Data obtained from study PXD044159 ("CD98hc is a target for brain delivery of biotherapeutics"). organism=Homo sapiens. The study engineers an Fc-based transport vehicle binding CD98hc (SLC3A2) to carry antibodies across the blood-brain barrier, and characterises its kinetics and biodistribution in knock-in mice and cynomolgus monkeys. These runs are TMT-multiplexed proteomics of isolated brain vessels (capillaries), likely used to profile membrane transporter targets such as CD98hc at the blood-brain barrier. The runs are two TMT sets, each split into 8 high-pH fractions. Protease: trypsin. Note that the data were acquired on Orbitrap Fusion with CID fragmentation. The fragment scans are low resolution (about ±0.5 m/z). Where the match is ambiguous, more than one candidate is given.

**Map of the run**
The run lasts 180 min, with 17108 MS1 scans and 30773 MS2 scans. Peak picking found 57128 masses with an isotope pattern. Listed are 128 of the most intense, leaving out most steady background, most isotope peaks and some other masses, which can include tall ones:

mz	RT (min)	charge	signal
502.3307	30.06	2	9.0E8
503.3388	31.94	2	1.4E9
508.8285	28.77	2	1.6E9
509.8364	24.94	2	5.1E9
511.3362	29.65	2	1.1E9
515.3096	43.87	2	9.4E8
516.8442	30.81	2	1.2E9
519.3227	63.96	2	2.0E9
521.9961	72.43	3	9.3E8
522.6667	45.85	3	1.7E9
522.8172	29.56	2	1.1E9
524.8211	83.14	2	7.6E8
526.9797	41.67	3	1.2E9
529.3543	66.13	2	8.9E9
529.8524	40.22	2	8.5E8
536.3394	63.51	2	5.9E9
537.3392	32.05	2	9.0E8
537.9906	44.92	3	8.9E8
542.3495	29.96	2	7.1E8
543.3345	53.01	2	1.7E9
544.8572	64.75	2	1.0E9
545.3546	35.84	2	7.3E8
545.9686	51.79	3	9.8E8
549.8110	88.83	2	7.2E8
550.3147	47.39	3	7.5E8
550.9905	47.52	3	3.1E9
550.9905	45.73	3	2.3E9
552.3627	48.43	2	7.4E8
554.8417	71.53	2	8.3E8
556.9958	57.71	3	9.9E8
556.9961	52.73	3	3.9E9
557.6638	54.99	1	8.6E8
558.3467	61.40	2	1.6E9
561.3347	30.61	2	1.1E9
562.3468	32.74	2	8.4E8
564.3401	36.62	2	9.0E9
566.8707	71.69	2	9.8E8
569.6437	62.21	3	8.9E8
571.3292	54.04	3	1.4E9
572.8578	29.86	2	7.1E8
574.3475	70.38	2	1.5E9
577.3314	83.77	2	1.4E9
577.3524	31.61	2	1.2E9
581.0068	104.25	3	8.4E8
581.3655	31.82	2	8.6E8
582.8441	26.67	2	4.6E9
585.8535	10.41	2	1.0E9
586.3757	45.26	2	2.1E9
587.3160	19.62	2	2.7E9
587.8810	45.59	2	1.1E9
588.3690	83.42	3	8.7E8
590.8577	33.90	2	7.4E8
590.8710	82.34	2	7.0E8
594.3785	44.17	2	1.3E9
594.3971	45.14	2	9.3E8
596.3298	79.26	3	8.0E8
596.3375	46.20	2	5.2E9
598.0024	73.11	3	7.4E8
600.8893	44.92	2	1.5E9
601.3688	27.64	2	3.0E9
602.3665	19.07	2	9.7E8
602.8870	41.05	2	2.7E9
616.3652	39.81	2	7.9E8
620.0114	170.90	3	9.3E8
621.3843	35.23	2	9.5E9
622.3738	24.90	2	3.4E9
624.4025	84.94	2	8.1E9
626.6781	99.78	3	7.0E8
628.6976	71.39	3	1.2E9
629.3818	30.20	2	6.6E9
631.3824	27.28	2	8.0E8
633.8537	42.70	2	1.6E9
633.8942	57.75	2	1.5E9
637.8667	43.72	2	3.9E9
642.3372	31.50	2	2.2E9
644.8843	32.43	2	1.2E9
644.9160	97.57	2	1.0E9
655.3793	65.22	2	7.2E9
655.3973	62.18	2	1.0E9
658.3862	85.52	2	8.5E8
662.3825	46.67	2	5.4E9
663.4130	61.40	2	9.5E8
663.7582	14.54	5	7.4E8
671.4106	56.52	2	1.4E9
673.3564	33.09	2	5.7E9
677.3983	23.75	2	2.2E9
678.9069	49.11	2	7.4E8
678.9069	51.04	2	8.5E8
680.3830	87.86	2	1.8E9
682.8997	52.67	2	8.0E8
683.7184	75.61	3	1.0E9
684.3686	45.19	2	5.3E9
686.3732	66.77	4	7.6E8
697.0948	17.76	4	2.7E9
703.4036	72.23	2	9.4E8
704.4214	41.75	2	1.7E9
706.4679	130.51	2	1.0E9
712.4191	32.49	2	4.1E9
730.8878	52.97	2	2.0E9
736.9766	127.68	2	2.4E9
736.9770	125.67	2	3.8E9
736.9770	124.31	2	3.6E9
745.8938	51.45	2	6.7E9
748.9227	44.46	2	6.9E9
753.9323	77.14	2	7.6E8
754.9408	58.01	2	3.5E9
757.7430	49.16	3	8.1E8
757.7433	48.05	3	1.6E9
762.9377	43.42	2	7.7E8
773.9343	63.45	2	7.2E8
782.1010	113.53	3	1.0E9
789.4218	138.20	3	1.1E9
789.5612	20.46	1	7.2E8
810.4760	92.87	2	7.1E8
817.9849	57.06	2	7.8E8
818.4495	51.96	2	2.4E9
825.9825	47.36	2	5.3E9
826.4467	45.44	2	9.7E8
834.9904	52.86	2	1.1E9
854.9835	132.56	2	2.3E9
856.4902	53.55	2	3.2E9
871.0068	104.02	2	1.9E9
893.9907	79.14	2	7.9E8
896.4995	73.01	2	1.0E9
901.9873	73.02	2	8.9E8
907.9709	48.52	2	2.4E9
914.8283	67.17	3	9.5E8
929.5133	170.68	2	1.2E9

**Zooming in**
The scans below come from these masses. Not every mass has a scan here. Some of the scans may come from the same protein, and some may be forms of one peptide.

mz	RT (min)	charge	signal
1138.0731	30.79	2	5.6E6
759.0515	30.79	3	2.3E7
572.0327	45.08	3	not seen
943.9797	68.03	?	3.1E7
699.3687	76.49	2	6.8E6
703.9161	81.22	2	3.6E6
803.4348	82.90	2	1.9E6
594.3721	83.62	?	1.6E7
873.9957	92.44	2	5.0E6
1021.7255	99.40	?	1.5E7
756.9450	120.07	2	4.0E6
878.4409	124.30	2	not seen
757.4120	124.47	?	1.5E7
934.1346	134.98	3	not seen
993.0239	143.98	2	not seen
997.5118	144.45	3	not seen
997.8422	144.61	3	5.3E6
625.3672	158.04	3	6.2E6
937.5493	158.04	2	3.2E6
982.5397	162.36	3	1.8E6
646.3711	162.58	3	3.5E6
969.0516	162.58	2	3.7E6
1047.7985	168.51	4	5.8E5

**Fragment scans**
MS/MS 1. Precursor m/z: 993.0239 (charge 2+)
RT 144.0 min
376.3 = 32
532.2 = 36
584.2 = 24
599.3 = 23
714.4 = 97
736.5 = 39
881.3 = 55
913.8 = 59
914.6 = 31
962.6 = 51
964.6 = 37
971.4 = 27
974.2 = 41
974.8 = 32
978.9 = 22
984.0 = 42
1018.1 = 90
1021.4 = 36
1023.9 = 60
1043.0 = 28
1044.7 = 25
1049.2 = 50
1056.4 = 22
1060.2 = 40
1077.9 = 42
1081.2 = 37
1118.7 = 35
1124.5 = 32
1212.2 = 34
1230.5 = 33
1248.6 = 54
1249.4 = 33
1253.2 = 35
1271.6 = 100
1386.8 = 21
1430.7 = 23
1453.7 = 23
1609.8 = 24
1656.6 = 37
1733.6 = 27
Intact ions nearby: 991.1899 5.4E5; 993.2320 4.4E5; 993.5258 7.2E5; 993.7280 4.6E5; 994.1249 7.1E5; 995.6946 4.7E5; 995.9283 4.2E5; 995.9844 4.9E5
Ranked matches:
#1 (tmt)-VGVNDFC(cam)PMGFGVK(tmt): 99%
Source protein: Biglycan (BGN, P21810)
Fragment matches:
376.3 = 32 (y1)
532.2 = 36 (y3)
584.2 = 24 (?)
599.3 = 23 (b4)
714.4 = 97 (b5)
736.5 = 39 (y5)
881.3 = 55 (?)
913.8 = 59 (?)
914.6 = 31 (?)
962.6 = 51 (?)
964.6 = 37 (y7)
971.4 = 27 (?)
974.2 = 41 (?)
974.8 = 32 (?)
978.9 = 22 (?)
984.0 = 42 (precursor-H2O++)
1018.1 = 90 (?)
1021.4 = 36 (b7)
1023.9 = 60 (?)
1043.0 = 28 (?)
1044.7 = 25 (?)
1049.2 = 50 (?)
1056.4 = 22 (?)
1060.2 = 40 (?)
1077.9 = 42 (?)
1081.2 = 37 (?)
1118.7 = 35 (b8)
1124.5 = 32 (y8)
1212.2 = 34 (?)
1230.5 = 33 (?)
1248.6 = 54 (?)
1249.4 = 33 (?)
1253.2 = 35 (?)
1271.6 = 100 (y9)
1386.8 = 21 (y10)
1430.7 = 23 (?)
1453.7 = 23 (b11)
1609.8 = 24 (b13)
1656.6 = 37 (y13)
1733.6 = 27 (?)

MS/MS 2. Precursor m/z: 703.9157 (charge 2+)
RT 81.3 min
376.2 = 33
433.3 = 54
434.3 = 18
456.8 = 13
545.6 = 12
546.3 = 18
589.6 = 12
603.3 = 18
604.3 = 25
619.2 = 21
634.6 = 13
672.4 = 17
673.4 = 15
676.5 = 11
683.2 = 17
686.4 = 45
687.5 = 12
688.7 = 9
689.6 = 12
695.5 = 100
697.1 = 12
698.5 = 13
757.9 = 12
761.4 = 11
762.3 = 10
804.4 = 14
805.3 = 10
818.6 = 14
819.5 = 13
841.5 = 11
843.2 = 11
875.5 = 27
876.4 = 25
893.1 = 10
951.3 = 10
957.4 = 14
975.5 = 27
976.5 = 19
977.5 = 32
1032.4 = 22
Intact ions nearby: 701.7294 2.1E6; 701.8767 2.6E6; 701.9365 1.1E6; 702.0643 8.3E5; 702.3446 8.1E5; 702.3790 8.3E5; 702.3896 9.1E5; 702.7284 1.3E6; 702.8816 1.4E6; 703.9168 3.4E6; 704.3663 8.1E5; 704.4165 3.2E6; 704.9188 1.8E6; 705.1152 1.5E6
Ranked matches:
#1 VAFITGGGTGLGK(tmt): 99%
Source protein: 2,4-dienoyl-CoA reductase [(3E)-enoyl-CoA-producing], mitochondrial (DECR1, Q16698)
Fragment matches:
376.2 = 33 (y1)
433.3 = 54 (y2)
434.3 = 18 (y2 M+1)
456.8 = 13 (?)
545.6 = 12 (y10++)
546.3 = 18 (y3)
589.6 = 12 (?)
603.3 = 18 (y4)
604.3 = 25 (?)
619.2 = 21 (?)
634.6 = 13 (?)
672.4 = 17 (?)
673.4 = 15 (?)
676.5 = 11 (?)
683.2 = 17 (?)
686.4 = 45 (y5-H2O)
687.5 = 12 (y5-H2O M+1)
688.7 = 9 (?)
689.6 = 12 (?)
695.5 = 100 (?)
697.1 = 12 (?)
698.5 = 13 (?)
757.9 = 12 (?)
761.4 = 11 (y6)
762.3 = 10 (?)
804.4 = 14 (b9)
805.3 = 10 (?)
818.6 = 14 (y7)
819.5 = 13 (?)
841.5 = 11 (?)
843.2 = 11 (?)
875.5 = 27 (y8)
876.4 = 25 (?)
893.1 = 10 (?)
951.3 = 10 (?)
957.4 = 14 (?)
975.5 = 27 (?)
976.5 = 19 (?)
977.5 = 32 (?)
1032.4 = 22 (?)

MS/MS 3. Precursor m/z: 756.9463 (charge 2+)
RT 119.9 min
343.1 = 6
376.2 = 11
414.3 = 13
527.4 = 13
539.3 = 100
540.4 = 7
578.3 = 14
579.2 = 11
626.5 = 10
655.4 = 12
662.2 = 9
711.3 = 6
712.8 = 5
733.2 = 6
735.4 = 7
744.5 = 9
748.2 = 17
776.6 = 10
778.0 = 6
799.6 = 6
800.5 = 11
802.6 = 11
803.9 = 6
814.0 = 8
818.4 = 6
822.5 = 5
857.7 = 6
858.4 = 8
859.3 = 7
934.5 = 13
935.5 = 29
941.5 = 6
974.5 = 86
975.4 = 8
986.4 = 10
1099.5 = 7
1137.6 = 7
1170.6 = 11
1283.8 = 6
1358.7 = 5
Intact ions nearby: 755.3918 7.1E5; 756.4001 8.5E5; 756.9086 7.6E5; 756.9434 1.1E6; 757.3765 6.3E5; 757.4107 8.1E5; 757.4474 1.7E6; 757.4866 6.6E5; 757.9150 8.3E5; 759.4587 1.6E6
Ranked matches:
#1 (tmt)-LAIQFGN(deam)YK(tmt): 99%
Source protein: Biglycan (BGN, P21810)
Fragment matches:
343.1 = 6 (b1)
376.2 = 11 (y1)
414.3 = 13 (b2)
527.4 = 13 (b3)
539.3 = 100 (y2)
540.4 = 7 (y2 M+1)
578.3 = 14 (?)
579.2 = 11 (?)
626.5 = 10 (?)
655.4 = 12 (b4)
662.2 = 9 (?)
711.3 = 6 (y4)
712.8 = 5 (?)
733.2 = 6 (?)
735.4 = 7 (?)
744.5 = 9 (?)
748.2 = 17 (precursor-H2O++)
776.6 = 10 (?)
778.0 = 6 (?)
799.6 = 6 (?)
800.5 = 11 (?)
802.6 = 11 (b5)
803.9 = 6 (?)
814.0 = 8 (?)
818.4 = 6 (?)
822.5 = 5 (?)
857.7 = 6 (?)
858.4 = 8 (y5)
859.3 = 7 (?)
934.5 = 13 (?)
935.5 = 29 (?)
941.5 = 6 (?)
974.5 = 86 (b7)
975.4 = 8 (b7 M+1)
986.4 = 10 (y6)
1099.5 = 7 (y7)
1137.6 = 7 (b8)
1170.6 = 11 (y8)
1283.8 = 6 (?)
1358.7 = 5 (?)

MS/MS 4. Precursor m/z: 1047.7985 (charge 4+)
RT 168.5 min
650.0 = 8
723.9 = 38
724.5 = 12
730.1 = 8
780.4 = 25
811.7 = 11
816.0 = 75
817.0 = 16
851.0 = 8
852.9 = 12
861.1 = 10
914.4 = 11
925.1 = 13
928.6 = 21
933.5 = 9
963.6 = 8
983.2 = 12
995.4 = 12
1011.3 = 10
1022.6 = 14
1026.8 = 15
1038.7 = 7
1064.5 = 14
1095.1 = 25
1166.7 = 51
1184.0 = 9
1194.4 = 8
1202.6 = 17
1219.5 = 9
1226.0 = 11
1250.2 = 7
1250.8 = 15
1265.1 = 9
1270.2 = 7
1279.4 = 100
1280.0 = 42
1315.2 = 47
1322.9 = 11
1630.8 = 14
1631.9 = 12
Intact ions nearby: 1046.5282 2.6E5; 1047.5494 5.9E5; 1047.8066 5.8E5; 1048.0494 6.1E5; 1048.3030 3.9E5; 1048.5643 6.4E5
Ranked matches:
#1 (tmt)-RVEEIWQEFLAPGAPSAINLDSHSYEITSQ(deam)NVK(tmt): 25%
#2 (tmt)-RVEEIWQEFLAPGAPSAIN(deam)LDSHSYEITSQNVK(tmt): 20%
#3 (tmt)-RVEEIWQEFLAPGAPSAINLDSHSYEITSQN(deam)VK(tmt): 15%
#4 (tmt)-RVEEIWQEFLAPGAPSAINLDSHSYEITSQNVK(tmt) via the M+1 peak: 15%
Source protein: Regulator of G-protein signaling 6 (RGS6, P49758), if the peptide is right
Fragment matches (best match):
650.0 = 8 (?)
723.9 = 38 (b9++)
724.5 = 12 (?)
730.1 = 8 (?)
780.4 = 25 (b10++)
811.7 = 11 (?)
816.0 = 75 (b11++)
817.0 = 16 (?)
851.0 = 8 (?)
852.9 = 12 (?)
861.1 = 10 (?)
914.4 = 11 (?)
925.1 = 13 (?)
928.6 = 21 (b14++)
933.5 = 9 (?)
963.6 = 8 (?)
983.2 = 12 (y15++)
995.4 = 12 (?)
1011.3 = 10 (?)
1022.6 = 14 (?)
1026.8 = 15 (?)
1038.7 = 7 (?)
1064.5 = 14 (?)
1095.1 = 25 (b27+++)
1166.7 = 51 (y19++)
1184.0 = 9 (?)
1194.4 = 8 (y20-NH3++)
1202.6 = 17 (y20++)
1219.5 = 9 (?)
1226.0 = 11 (b20++)
1250.2 = 7 (?)
1250.8 = 15 (?)
1265.1 = 9 (?)
1270.2 = 7 (?)
1279.4 = 100 (y22++)
1280.0 = 42 (?)
1315.2 = 47 (y23++)
1322.9 = 11 (?)
1630.8 = 14 (b11)
1631.9 = 12 (b11 M+1)

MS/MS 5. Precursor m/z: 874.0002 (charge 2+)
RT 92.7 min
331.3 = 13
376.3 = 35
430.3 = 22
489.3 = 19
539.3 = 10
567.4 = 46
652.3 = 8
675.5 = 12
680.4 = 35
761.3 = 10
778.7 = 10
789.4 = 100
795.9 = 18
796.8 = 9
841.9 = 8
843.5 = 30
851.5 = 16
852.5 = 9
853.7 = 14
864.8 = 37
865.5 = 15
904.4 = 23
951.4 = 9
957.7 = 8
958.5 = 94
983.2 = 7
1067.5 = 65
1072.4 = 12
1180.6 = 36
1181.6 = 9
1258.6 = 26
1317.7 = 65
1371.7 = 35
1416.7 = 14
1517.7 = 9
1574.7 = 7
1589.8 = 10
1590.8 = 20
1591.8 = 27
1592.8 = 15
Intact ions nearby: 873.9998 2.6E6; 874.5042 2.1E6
Ranked matches:
#1 (tmt)-TVHLYDNWIK(tmt): 99%
Source protein: Very long chain fatty acid elongase 7 (ELOVL7, A1L3X0)
Fragment matches:
331.3 = 13 (b1)
376.3 = 35 (y1)
430.3 = 22 (b2)
489.3 = 19 (y2)
539.3 = 10 (a3)
567.4 = 46 (b3)
652.3 = 8 (?)
675.5 = 12 (y3)
680.4 = 35 (b4)
761.3 = 10 (?)
778.7 = 10 (?)
789.4 = 100 (y4)
795.9 = 18 (?)
796.8 = 9 (?)
841.9 = 8 (?)
843.5 = 30 (b5)
851.5 = 16 (?)
852.5 = 9 (?)
853.7 = 14 (?)
864.8 = 37 (precursor-H2O++)
865.5 = 15 (?)
904.4 = 23 (y5)
951.4 = 9 (?)
957.7 = 8 (?)
958.5 = 94 (b6)
983.2 = 7 (?)
1067.5 = 65 (y6)
1072.4 = 12 (?)
1180.6 = 36 (y7)
1181.6 = 9 (y7 M+1)
1258.6 = 26 (b8)
1317.7 = 65 (y8)
1371.7 = 35 (b9)
1416.7 = 14 (y9)
1517.7 = 9 (?)
1574.7 = 7 (?)
1589.8 = 10 (?)
1590.8 = 20 (?)
1591.8 = 27 (?)
1592.8 = 15 (?)

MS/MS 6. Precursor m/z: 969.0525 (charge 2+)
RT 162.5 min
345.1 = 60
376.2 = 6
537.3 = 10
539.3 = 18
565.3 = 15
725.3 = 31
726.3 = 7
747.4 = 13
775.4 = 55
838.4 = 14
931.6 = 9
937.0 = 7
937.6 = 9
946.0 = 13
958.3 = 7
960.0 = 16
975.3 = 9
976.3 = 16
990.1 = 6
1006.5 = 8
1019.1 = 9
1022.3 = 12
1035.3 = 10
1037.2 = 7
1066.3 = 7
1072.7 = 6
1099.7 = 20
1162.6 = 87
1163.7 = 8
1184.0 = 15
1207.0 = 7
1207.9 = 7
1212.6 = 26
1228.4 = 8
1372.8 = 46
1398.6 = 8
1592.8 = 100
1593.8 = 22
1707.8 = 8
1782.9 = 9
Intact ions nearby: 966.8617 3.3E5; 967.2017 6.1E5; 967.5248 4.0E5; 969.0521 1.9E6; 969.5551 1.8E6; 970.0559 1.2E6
Ranked matches:
#1 (tmt)-N(deam)GYPIPQVIWYK(tmt): 95%
Source protein: Cell surface glycoprotein MUC18 (MCAM, P43121)
Fragment matches:
345.1 = 60 (b1)
376.2 = 6 (y1)
537.3 = 10 (a3)
539.3 = 18 (y2)
565.3 = 15 (b3)
725.3 = 31 (y3)
726.3 = 7 (y3 M+1)
747.4 = 13 (a5)
775.4 = 55 (b5)
838.4 = 14 (y4)
931.6 = 9 (?)
937.0 = 7 (?)
937.6 = 9 (y5)
946.0 = 13 (?)
958.3 = 7 (?)
960.0 = 16 (precursor-H2O++)
975.3 = 9 (?)
976.3 = 16 (?)
990.1 = 6 (?)
1006.5 = 8 (?)
1019.1 = 9 (?)
1022.3 = 12 (?)
1035.3 = 10 (?)
1037.2 = 7 (?)
1066.3 = 7 (?)
1072.7 = 6 (?)
1099.7 = 20 (b8)
1162.6 = 87 (y7)
1163.7 = 8 (y7 M+1)
1184.0 = 15 (?)
1207.0 = 7 (?)
1207.9 = 7 (?)
1212.6 = 26 (b9)
1228.4 = 8 (?)
1372.8 = 46 (y9)
1398.6 = 8 (b10)
1592.8 = 100 (y11)
1593.8 = 22 (y11 M+1)
1707.8 = 8 (?)
1782.9 = 9 (?)

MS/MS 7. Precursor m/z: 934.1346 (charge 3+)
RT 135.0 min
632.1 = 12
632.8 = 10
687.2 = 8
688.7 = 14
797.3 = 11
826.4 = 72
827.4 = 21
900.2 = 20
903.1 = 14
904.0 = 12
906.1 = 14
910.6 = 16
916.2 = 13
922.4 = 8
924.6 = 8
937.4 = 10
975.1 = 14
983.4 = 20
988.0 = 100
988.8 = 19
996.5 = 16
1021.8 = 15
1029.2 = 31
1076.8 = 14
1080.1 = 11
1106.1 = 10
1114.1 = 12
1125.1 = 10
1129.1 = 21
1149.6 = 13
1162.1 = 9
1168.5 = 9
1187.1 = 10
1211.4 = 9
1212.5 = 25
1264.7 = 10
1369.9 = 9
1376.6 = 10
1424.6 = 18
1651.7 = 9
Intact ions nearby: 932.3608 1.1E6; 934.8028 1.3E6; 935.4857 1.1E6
Ranked matches:
#1 (tmt)-DDVEFISDLIAC(cam)LLQGC(cam)YQRR: 45%
#2 (tmt)-AEDMAELTC(cam)LNEASVLHNLRER: 10%
Source protein: Chromatin remodeling regulator CECR2 (CECR2, Q9BXF3), if the peptide is right
Fragment matches (best match):
632.1 = 12 (?)
632.8 = 10 (?)
687.2 = 8 (?)
688.7 = 14 (b10++)
797.3 = 11 (?)
826.4 = 72 (y13++)
827.4 = 21 (?)
900.2 = 20 (?)
903.1 = 14 (?)
904.0 = 12 (?)
906.1 = 14 (?)
910.6 = 16 (?)
916.2 = 13 (?)
922.4 = 8 (?)
924.6 = 8 (?)
937.4 = 10 (?)
975.1 = 14 (?)
983.4 = 20 (y16++)
988.0 = 100 (?)
988.8 = 19 (?)
996.5 = 16 (?)
1021.8 = 15 (?)
1029.2 = 31 (?)
1076.8 = 14 (?)
1080.1 = 11 (?)
1106.1 = 10 (?)
1114.1 = 12 (?)
1125.1 = 10 (?)
1129.1 = 21 (?)
1149.6 = 13 (?)
1162.1 = 9 (?)
1168.5 = 9 (?)
1187.1 = 10 (?)
1211.4 = 9 (?)
1212.5 = 25 (?)
1264.7 = 10 (?)
1369.9 = 9 (?)
1376.6 = 10 (b10)
1424.6 = 18 (y11)
1651.7 = 9 (?)

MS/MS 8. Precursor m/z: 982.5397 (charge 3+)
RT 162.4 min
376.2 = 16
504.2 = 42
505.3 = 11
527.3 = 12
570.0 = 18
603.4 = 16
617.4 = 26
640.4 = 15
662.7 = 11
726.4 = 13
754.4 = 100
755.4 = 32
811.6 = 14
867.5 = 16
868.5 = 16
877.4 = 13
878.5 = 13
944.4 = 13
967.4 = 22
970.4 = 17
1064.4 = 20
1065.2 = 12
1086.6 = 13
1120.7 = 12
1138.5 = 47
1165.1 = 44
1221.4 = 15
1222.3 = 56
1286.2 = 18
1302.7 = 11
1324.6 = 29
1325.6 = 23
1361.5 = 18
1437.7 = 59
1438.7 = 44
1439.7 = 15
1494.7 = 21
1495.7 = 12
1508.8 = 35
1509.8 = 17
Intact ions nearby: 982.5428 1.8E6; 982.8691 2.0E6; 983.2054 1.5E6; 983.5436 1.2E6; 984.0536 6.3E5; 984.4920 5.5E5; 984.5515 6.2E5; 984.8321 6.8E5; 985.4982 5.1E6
Ranked matches:
#1 (tmt)-YVQQENFWIGPSSEALIHLGAK(tmt): 90%
Source protein: Inactive rhomboid protein 1 (RHBDF1, Q96CC6)
Fragment matches:
376.2 = 16 (y1)
504.2 = 42 (y3)
505.3 = 11 (y3 M+1)
527.3 = 12 (?)
570.0 = 18 (b7++)
603.4 = 16 (y15+++ or b3-NH3)
617.4 = 26 (y4)
640.4 = 15 (?)
662.7 = 11 (?)
726.4 = 13 (y12++)
754.4 = 100 (y5)
755.4 = 32 (y5 M+1)
811.6 = 14 (y14++)
867.5 = 16 (y6)
868.5 = 16 (?)
877.4 = 13 (b5)
878.5 = 13 (?)
944.4 = 13 (?)
967.4 = 22 (?)
970.4 = 17 (?)
1064.4 = 20 (?)
1065.2 = 12 (?)
1086.6 = 13 (?)
1120.7 = 12 (?)
1138.5 = 47 (b7)
1165.1 = 44 (b18++)
1221.4 = 15 (b19++)
1222.3 = 56 (?)
1286.2 = 18 (b21++)
1302.7 = 11 (?)
1324.6 = 29 (b8)
1325.6 = 23 (b8 M+1)
1361.5 = 18 (?)
1437.7 = 59 (b9)
1438.7 = 44 (b9 M+1)
1439.7 = 15 (?)
1494.7 = 21 (b10)
1495.7 = 12 (b10 M+1)
1508.8 = 35 (y13)
1509.8 = 17 (y13 M+1)

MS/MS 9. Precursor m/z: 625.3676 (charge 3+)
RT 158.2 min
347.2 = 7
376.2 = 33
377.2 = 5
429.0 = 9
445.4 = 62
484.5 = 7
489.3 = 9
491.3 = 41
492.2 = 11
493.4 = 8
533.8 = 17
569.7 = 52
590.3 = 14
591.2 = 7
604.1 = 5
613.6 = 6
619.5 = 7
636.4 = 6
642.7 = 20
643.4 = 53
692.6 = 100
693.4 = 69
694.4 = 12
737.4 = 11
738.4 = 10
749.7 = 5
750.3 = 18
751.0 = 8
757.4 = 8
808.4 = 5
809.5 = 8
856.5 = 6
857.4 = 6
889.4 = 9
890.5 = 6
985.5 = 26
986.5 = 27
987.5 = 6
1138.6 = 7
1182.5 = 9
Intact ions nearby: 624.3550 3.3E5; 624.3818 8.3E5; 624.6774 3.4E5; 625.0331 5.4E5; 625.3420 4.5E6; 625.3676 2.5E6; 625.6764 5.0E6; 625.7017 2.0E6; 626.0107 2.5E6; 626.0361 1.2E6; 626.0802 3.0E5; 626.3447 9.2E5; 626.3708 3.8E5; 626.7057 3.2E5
Ranked matches:
#1 (tmt)-VWLEVEPVGM(ox)LK(tmt): 99%
Source protein: Cell surface glycoprotein MUC18 (MCAM, P43121)
Fragment matches:
347.2 = 7 (y4++)
376.2 = 33 (y1)
377.2 = 5 (y1 M+1)
429.0 = 9 (b5++)
445.4 = 62 (y6++)
484.5 = 7 (?)
489.3 = 9 (y2)
491.3 = 41 (?)
492.2 = 11 (?)
493.4 = 8 (?)
533.8 = 17 (?)
569.7 = 52 (?)
590.3 = 14 (?)
591.2 = 7 (?)
604.1 = 5 (?)
613.6 = 6 (?)
619.5 = 7 (?)
636.4 = 6 (y3)
642.7 = 20 (?)
643.4 = 53 (?)
692.6 = 100 (?)
693.4 = 69 (?)
694.4 = 12 (?)
737.4 = 11 (?)
738.4 = 10 (?)
749.7 = 5 (?)
750.3 = 18 (b11++)
751.0 = 8 (?)
757.4 = 8 (b4)
808.4 = 5 (?)
809.5 = 8 (?)
856.5 = 6 (b5)
857.4 = 6 (?)
889.4 = 9 (y6)
890.5 = 6 (?)
985.5 = 26 (b6)
986.5 = 27 (?)
987.5 = 6 (?)
1138.6 = 7 (?)
1182.5 = 9 (?)

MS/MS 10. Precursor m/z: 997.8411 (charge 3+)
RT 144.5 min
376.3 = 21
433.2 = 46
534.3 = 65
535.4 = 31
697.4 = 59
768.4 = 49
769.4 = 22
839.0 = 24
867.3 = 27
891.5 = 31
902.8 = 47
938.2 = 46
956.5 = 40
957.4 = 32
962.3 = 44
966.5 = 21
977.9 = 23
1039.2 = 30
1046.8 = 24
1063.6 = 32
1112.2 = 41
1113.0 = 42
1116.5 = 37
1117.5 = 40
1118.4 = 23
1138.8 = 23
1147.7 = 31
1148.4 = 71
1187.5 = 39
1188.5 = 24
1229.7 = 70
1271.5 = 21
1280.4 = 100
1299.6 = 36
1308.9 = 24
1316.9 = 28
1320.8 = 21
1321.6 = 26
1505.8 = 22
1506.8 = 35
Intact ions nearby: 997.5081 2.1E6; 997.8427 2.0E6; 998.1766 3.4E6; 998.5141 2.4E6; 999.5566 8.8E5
Ranked matches:
#1 (tmt)-QAFTDVATGSLGQ(deam)GLGAAC(cam)GMAYTGK(tmt): 50%
#2 (tmt)-QAFTDVATGSLGQGLGAAC(cam)GMAYTGK(tmt) via the M+1 peak: 35%
Source protein: Transketolase (TKT, P29401)
Fragment matches (best match):
376.3 = 21 (y1)
433.2 = 46 (y2)
534.3 = 65 (y3)
535.4 = 31 (y3 M+1)
697.4 = 59 (y4)
768.4 = 49 (y5)
769.4 = 22 (y5 M+1)
839.0 = 24 (b15++)
867.3 = 27 (b16++)
891.5 = 31 (b6)
902.8 = 47 (b17++)
938.2 = 46 (b18++)
956.5 = 40 (y7)
957.4 = 32 (?)
962.3 = 44 (?)
966.5 = 21 (?)
977.9 = 23 (?)
1039.2 = 30 (?)
1046.8 = 24 (b20++)
1063.6 = 32 (b8)
1112.2 = 41 (?)
1113.0 = 42 (b21++)
1116.5 = 37 (y8)
1117.5 = 40 (?)
1118.4 = 23 (?)
1138.8 = 23 (?)
1147.7 = 31 (?)
1148.4 = 71 (b22++)
1187.5 = 39 (y9)
1188.5 = 24 (y9 M+1)
1229.7 = 70 (b23++)
1271.5 = 21 (b24-H2O++ or b24-NH3++)
1280.4 = 100 (b24++)
1299.6 = 36 (b25-H2O++)
1308.9 = 24 (b25++ or y25-H2O++)
1316.9 = 28 (?)
1320.8 = 21 (b11)
1321.6 = 26 (?)
1505.8 = 22 (?)
1506.8 = 35 (b13)

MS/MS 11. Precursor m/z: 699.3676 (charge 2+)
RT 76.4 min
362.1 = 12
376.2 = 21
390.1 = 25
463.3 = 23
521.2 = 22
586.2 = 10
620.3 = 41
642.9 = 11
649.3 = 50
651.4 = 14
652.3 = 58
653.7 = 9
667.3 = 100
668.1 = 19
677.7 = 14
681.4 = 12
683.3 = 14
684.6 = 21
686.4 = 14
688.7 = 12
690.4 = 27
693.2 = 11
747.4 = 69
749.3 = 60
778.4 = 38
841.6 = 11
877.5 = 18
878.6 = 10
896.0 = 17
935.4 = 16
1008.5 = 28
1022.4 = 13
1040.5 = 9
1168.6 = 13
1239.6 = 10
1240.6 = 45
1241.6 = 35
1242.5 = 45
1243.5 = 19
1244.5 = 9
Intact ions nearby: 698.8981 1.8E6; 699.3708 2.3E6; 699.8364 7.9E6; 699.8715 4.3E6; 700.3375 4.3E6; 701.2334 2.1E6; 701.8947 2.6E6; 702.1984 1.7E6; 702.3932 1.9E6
Ranked matches:
#1 (tmt)-C(cam)MVEWSK(tmt): 99%
Source protein: Brefeldin A-inhibited guanine nucleotide-exchange protein 2 (ARFGEF2, Q9Y6D5) (or a close relative)
Fragment matches:
362.1 = 12 (a1)
376.2 = 21 (y1)
390.1 = 25 (b1)
463.3 = 23 (y2)
521.2 = 22 (b2)
586.2 = 10 (?)
620.3 = 41 (b3)
642.9 = 11 (?)
649.3 = 50 (y3)
651.4 = 14 (?)
652.3 = 58 (?)
653.7 = 9 (?)
667.3 = 100 (?)
668.1 = 19 (?)
677.7 = 14 (?)
681.4 = 12 (?)
683.3 = 14 (?)
684.6 = 21 (?)
686.4 = 14 (?)
688.7 = 12 (?)
690.4 = 27 (precursor-H2O++)
693.2 = 11 (?)
747.4 = 69 (?)
749.3 = 60 (b4)
778.4 = 38 (y4)
841.6 = 11 (?)
877.5 = 18 (y5)
878.6 = 10 (y5 M+1)
896.0 = 17 (?)
935.4 = 16 (b5)
1008.5 = 28 (y6)
1022.4 = 13 (b6)
1040.5 = 9 (?)
1168.6 = 13 (?)
1239.6 = 10 (?)
1240.6 = 45 (?)
1241.6 = 35 (?)
1242.5 = 45 (?)
1243.5 = 19 (?)
1244.5 = 9 (?)

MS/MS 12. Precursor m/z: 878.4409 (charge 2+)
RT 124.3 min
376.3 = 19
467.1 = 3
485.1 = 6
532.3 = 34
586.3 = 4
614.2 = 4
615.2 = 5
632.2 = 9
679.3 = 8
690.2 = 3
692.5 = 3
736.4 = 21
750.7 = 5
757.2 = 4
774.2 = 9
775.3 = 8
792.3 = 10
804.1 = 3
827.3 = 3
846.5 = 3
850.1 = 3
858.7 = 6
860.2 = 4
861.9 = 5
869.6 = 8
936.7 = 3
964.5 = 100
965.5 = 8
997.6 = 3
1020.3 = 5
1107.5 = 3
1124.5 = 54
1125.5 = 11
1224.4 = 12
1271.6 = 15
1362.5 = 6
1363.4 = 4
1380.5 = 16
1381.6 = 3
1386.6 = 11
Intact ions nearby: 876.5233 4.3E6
Relative to scan 1, this peptide measures about 229.17 Da lighter. The peaks in common include scan 1's y1, y3, y5, y7, y8, y9 and y10. Shifted by that mass: that scan's b5 to 485.1, b7 to 792.3, b11 to 1224.4, b13 to 1380.5.
Ranked matches:
#1 VGVNDFC(cam)PMGFGVK(tmt): 99%
Source protein: Biglycan (BGN, P21810)
Fragment matches:
376.3 = 19 (y1)
467.1 = 3 (b5-H2O)
485.1 = 6 (b5)
532.3 = 34 (y3)
586.3 = 4 (?)
614.2 = 4 (b6-H2O)
615.2 = 5 (b6-NH3)
632.2 = 9 (b6)
679.3 = 8 (y4)
690.2 = 3 (?)
692.5 = 3 (?)
736.4 = 21 (y5)
750.7 = 5 (?)
757.2 = 4 (?)
774.2 = 9 (b7-H2O)
775.3 = 8 (?)
792.3 = 10 (b7)
804.1 = 3 (?)
827.3 = 3 (?)
846.5 = 3 (?)
850.1 = 3 (?)
858.7 = 6 (?)
860.2 = 4 (?)
861.9 = 5 (?)
869.6 = 8 (precursor-H2O++)
936.7 = 3 (?)
964.5 = 100 (y7)
965.5 = 8 (y7 M+1)
997.6 = 3 (?)
1020.3 = 5 (b9)
1107.5 = 3 (y8-NH3)
1124.5 = 54 (y8)
1125.5 = 11 (y8 M+1)
1224.4 = 12 (b11)
1271.6 = 15 (y9)
1362.5 = 6 (b13-H2O)
1363.4 = 4 (?)
1380.5 = 16 (b13)
1381.6 = 3 (b13 M+1)
1386.6 = 11 (y10)

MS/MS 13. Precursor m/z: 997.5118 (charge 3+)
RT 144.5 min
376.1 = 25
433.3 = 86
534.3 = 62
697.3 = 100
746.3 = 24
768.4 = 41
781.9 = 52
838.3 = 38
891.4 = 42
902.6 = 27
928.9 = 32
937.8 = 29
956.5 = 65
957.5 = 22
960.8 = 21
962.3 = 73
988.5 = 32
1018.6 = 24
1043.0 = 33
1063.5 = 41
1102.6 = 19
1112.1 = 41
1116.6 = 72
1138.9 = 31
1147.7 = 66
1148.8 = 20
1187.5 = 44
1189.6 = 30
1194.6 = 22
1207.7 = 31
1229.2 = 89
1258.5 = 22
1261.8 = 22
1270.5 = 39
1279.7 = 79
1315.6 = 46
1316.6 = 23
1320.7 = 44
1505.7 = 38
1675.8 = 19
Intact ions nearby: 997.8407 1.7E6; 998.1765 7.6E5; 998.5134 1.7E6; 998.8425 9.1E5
Ranked matches:
#1 (tmt)-QAFTDVATGSLGQGLGAAC(cam)GMAYTGK(tmt): 99%
Source protein: Transketolase (TKT, P29401)
Fragment matches:
376.1 = 25 (?)
433.3 = 86 (y2)
534.3 = 62 (y3)
697.3 = 100 (y4)
746.3 = 24 (?)
768.4 = 41 (y5)
781.9 = 52 (b14++)
838.3 = 38 (b15++)
891.4 = 42 (b6)
902.6 = 27 (b17++)
928.9 = 32 (b18-H2O++)
937.8 = 29 (b18++)
956.5 = 65 (y7)
957.5 = 22 (y7 M+1)
960.8 = 21 (?)
962.3 = 73 (?)
988.5 = 32 (?)
1018.6 = 24 (?)
1043.0 = 33 (?)
1063.5 = 41 (b8)
1102.6 = 19 (b9-H2O)
1112.1 = 41 (b21++)
1116.6 = 72 (y8)
1138.9 = 31 (?)
1147.7 = 66 (b22++)
1148.8 = 20 (?)
1187.5 = 44 (y9)
1189.6 = 30 (b10-H2O)
1194.6 = 22 (?)
1207.7 = 31 (b10)
1229.2 = 89 (b23++)
1258.5 = 22 (y10)
1261.8 = 22 (?)
1270.5 = 39 (?)
1279.7 = 79 (b24++)
1315.6 = 46 (y11)
1316.6 = 23 (y11 M+1)
1320.7 = 44 (b11)
1505.7 = 38 (b13)
1675.8 = 19 (b15)

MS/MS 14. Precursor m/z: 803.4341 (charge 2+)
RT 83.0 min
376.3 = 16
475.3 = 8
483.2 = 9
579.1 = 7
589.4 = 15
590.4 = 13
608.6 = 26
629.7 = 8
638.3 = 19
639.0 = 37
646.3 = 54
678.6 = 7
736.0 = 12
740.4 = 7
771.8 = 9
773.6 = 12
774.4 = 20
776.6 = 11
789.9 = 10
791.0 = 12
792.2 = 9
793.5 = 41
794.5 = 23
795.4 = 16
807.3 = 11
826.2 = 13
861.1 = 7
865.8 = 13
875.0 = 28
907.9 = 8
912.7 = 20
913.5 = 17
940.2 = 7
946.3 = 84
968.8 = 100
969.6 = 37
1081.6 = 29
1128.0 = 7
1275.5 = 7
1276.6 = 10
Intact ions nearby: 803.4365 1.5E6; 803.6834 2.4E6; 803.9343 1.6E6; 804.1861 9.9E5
Ranked matches: not identified

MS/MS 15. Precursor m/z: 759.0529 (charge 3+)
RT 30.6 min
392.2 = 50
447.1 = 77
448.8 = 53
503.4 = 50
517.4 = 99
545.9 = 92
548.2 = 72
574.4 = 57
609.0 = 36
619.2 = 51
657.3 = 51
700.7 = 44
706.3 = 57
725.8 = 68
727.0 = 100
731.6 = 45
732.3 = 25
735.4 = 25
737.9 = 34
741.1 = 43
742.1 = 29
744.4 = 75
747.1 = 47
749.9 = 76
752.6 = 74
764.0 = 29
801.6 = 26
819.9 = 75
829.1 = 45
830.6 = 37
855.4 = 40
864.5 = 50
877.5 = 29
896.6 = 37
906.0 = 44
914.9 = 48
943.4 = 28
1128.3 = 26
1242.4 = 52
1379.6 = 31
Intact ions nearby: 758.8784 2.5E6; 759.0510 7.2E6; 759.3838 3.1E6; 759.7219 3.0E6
Ranked matches:
#1 (tmt)-RVLGQLHGGPSSC(triox)SATGTNR: 85%
Source protein: Protease 1 (P15636, Achromobacter lyticus), a common contaminant
Fragment matches:
392.2 = 50 (b5++)
447.1 = 77 (y4)
448.8 = 53 (b6++)
503.4 = 50 (?)
517.4 = 99 (b7++)
545.9 = 92 (b8++)
548.2 = 72 (y5)
574.4 = 57 (b9++)
609.0 = 36 (?)
619.2 = 51 (y6)
657.3 = 51 (?)
700.7 = 44 (?)
706.3 = 57 (y7)
725.8 = 68 (?)
727.0 = 100 (?)
731.6 = 45 (?)
732.3 = 25 (?)
735.4 = 25 (?)
737.9 = 34 (?)
741.1 = 43 (?)
742.1 = 29 (?)
744.4 = 75 (?)
747.1 = 47 (y15++)
749.9 = 76 (?)
752.6 = 74 (?)
764.0 = 29 (?)
801.6 = 26 (y16-H2O++)
819.9 = 75 (?)
829.1 = 45 (b14++)
830.6 = 37 (?)
855.4 = 40 (?)
864.5 = 50 (b15++)
877.5 = 29 (?)
896.6 = 37 (b6)
906.0 = 44 (?)
914.9 = 48 (b16++)
943.4 = 28 (b17++)
1128.3 = 26 (y11)
1242.4 = 52 (y13)
1379.6 = 31 (y14)

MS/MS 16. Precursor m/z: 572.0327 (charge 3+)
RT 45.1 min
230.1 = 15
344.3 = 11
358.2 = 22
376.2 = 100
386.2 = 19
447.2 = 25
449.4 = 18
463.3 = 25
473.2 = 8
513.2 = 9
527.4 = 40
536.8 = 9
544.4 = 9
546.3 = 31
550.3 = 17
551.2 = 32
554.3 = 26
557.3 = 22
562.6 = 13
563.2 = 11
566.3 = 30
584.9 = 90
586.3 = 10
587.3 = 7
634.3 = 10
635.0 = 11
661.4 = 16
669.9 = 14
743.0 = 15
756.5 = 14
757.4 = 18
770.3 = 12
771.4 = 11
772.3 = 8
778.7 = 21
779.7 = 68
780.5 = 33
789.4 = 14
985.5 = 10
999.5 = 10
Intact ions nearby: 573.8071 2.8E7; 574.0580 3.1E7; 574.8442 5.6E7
Ranked matches:
#1 (tmt)-K(tmt)QPLQDVAK(tmt): 99%
Source protein: Regulator of G-protein signaling 6 (RGS6, P49758)
Fragment matches:
230.1 = 15 (?)
344.3 = 11 (?)
358.2 = 22 (y1-H2O or b2++)
376.2 = 100 (y1)
386.2 = 19 (y5-H2O++)
447.2 = 25 (y2)
449.4 = 18 (?)
463.3 = 25 (b4++)
473.2 = 8 (?)
513.2 = 9 (?)
527.4 = 40 (b5++)
536.8 = 9 (?)
544.4 = 9 (?)
546.3 = 31 (y3)
550.3 = 17 (?)
551.2 = 32 (?)
554.3 = 26 (?)
557.3 = 22 (?)
562.6 = 13 (?)
563.2 = 11 (?)
566.3 = 30 (precursor-H2O+++)
584.9 = 90 (b6++)
586.3 = 10 (?)
587.3 = 7 (?)
634.3 = 10 (b7++)
635.0 = 11 (?)
661.4 = 16 (y4)
669.9 = 14 (b8++)
743.0 = 15 (?)
756.5 = 14 (?)
757.4 = 18 (?)
770.3 = 12 (?)
771.4 = 11 (?)
772.3 = 8 (?)
778.7 = 21 (?)
779.7 = 68 (?)
780.5 = 33 (?)
789.4 = 14 (y5)
985.5 = 10 (?)
999.5 = 10 (y7)

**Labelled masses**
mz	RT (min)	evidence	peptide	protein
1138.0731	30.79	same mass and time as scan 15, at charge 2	(tmt)-RVLGQLHGGPSSC(triox)SATGTNR	Protease 1 (P15636) of Achromobacter lyticus, a contaminant
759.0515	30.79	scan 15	(tmt)-RVLGQLHGGPSSC(triox)SATGTNR	Protease 1 (P15636) of Achromobacter lyticus, a contaminant
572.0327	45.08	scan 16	(tmt)-K(tmt)QPLQDVAK(tmt)	RGS6
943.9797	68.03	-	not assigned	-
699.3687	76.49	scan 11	(tmt)-C(cam)MVEWSK(tmt)	ARFGEF2 (or a close relative)
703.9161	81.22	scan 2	VAFITGGGTGLGK(tmt)	DECR1
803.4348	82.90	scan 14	not assigned	-
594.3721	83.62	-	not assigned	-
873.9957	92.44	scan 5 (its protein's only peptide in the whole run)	(tmt)-TVHLYDNWIK(tmt)	ELOVL7 (rests on one peptide)
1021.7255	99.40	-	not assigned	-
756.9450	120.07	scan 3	(tmt)-LAIQFGN(deam)YK(tmt)	BGN
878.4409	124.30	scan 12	VGVNDFC(cam)PMGFGVK(tmt)	BGN
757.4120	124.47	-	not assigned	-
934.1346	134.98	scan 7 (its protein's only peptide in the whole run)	(tmt)-DDVEFISDLIAC(cam)LLQGC(cam)YQRR (only a guess)	CECR2, if the peptide is right (rests on one peptide)
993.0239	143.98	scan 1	(tmt)-VGVNDFC(cam)PMGFGVK(tmt)	BGN
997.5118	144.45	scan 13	(tmt)-QAFTDVATGSLGQGLGAAC(cam)GMAYTGK(tmt)	TKT
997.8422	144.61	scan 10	(tmt)-QAFTDVATGSLGQ(deam)GLGAAC(cam)GMAYTGK(tmt) (uncertain)	TKT
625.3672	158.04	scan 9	(tmt)-VWLEVEPVGM(ox)LK(tmt)	MCAM
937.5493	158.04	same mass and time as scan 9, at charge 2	(tmt)-VWLEVEPVGM(ox)LK(tmt)	MCAM
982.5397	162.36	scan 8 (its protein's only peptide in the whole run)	(tmt)-YVQQENFWIGPSSEALIHLGAK(tmt)	RHBDF1 (rests on one peptide)
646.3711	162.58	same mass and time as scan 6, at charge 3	(tmt)-N(deam)GYPIPQVIWYK(tmt)	MCAM
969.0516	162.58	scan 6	(tmt)-N(deam)GYPIPQVIWYK(tmt)	MCAM
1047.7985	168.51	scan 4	(tmt)-RVEEIWQEFLAPGAPSAINLDSHSYEITSQ(deam)NVK(tmt) (only a guess)	RGS6, if the peptide is right

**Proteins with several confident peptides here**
- Scans 1, 3 and 12: 2 peptides of Biglycan (BGN, P21810). These scans cover residues 315-328 and 359-367 of its 368 residues.
- Scans 6 and 9: 2 peptides of Cell surface glycoprotein MUC18 (MCAM, P43121). These scans cover residues 165-176 and 252-263 of its 646 residues.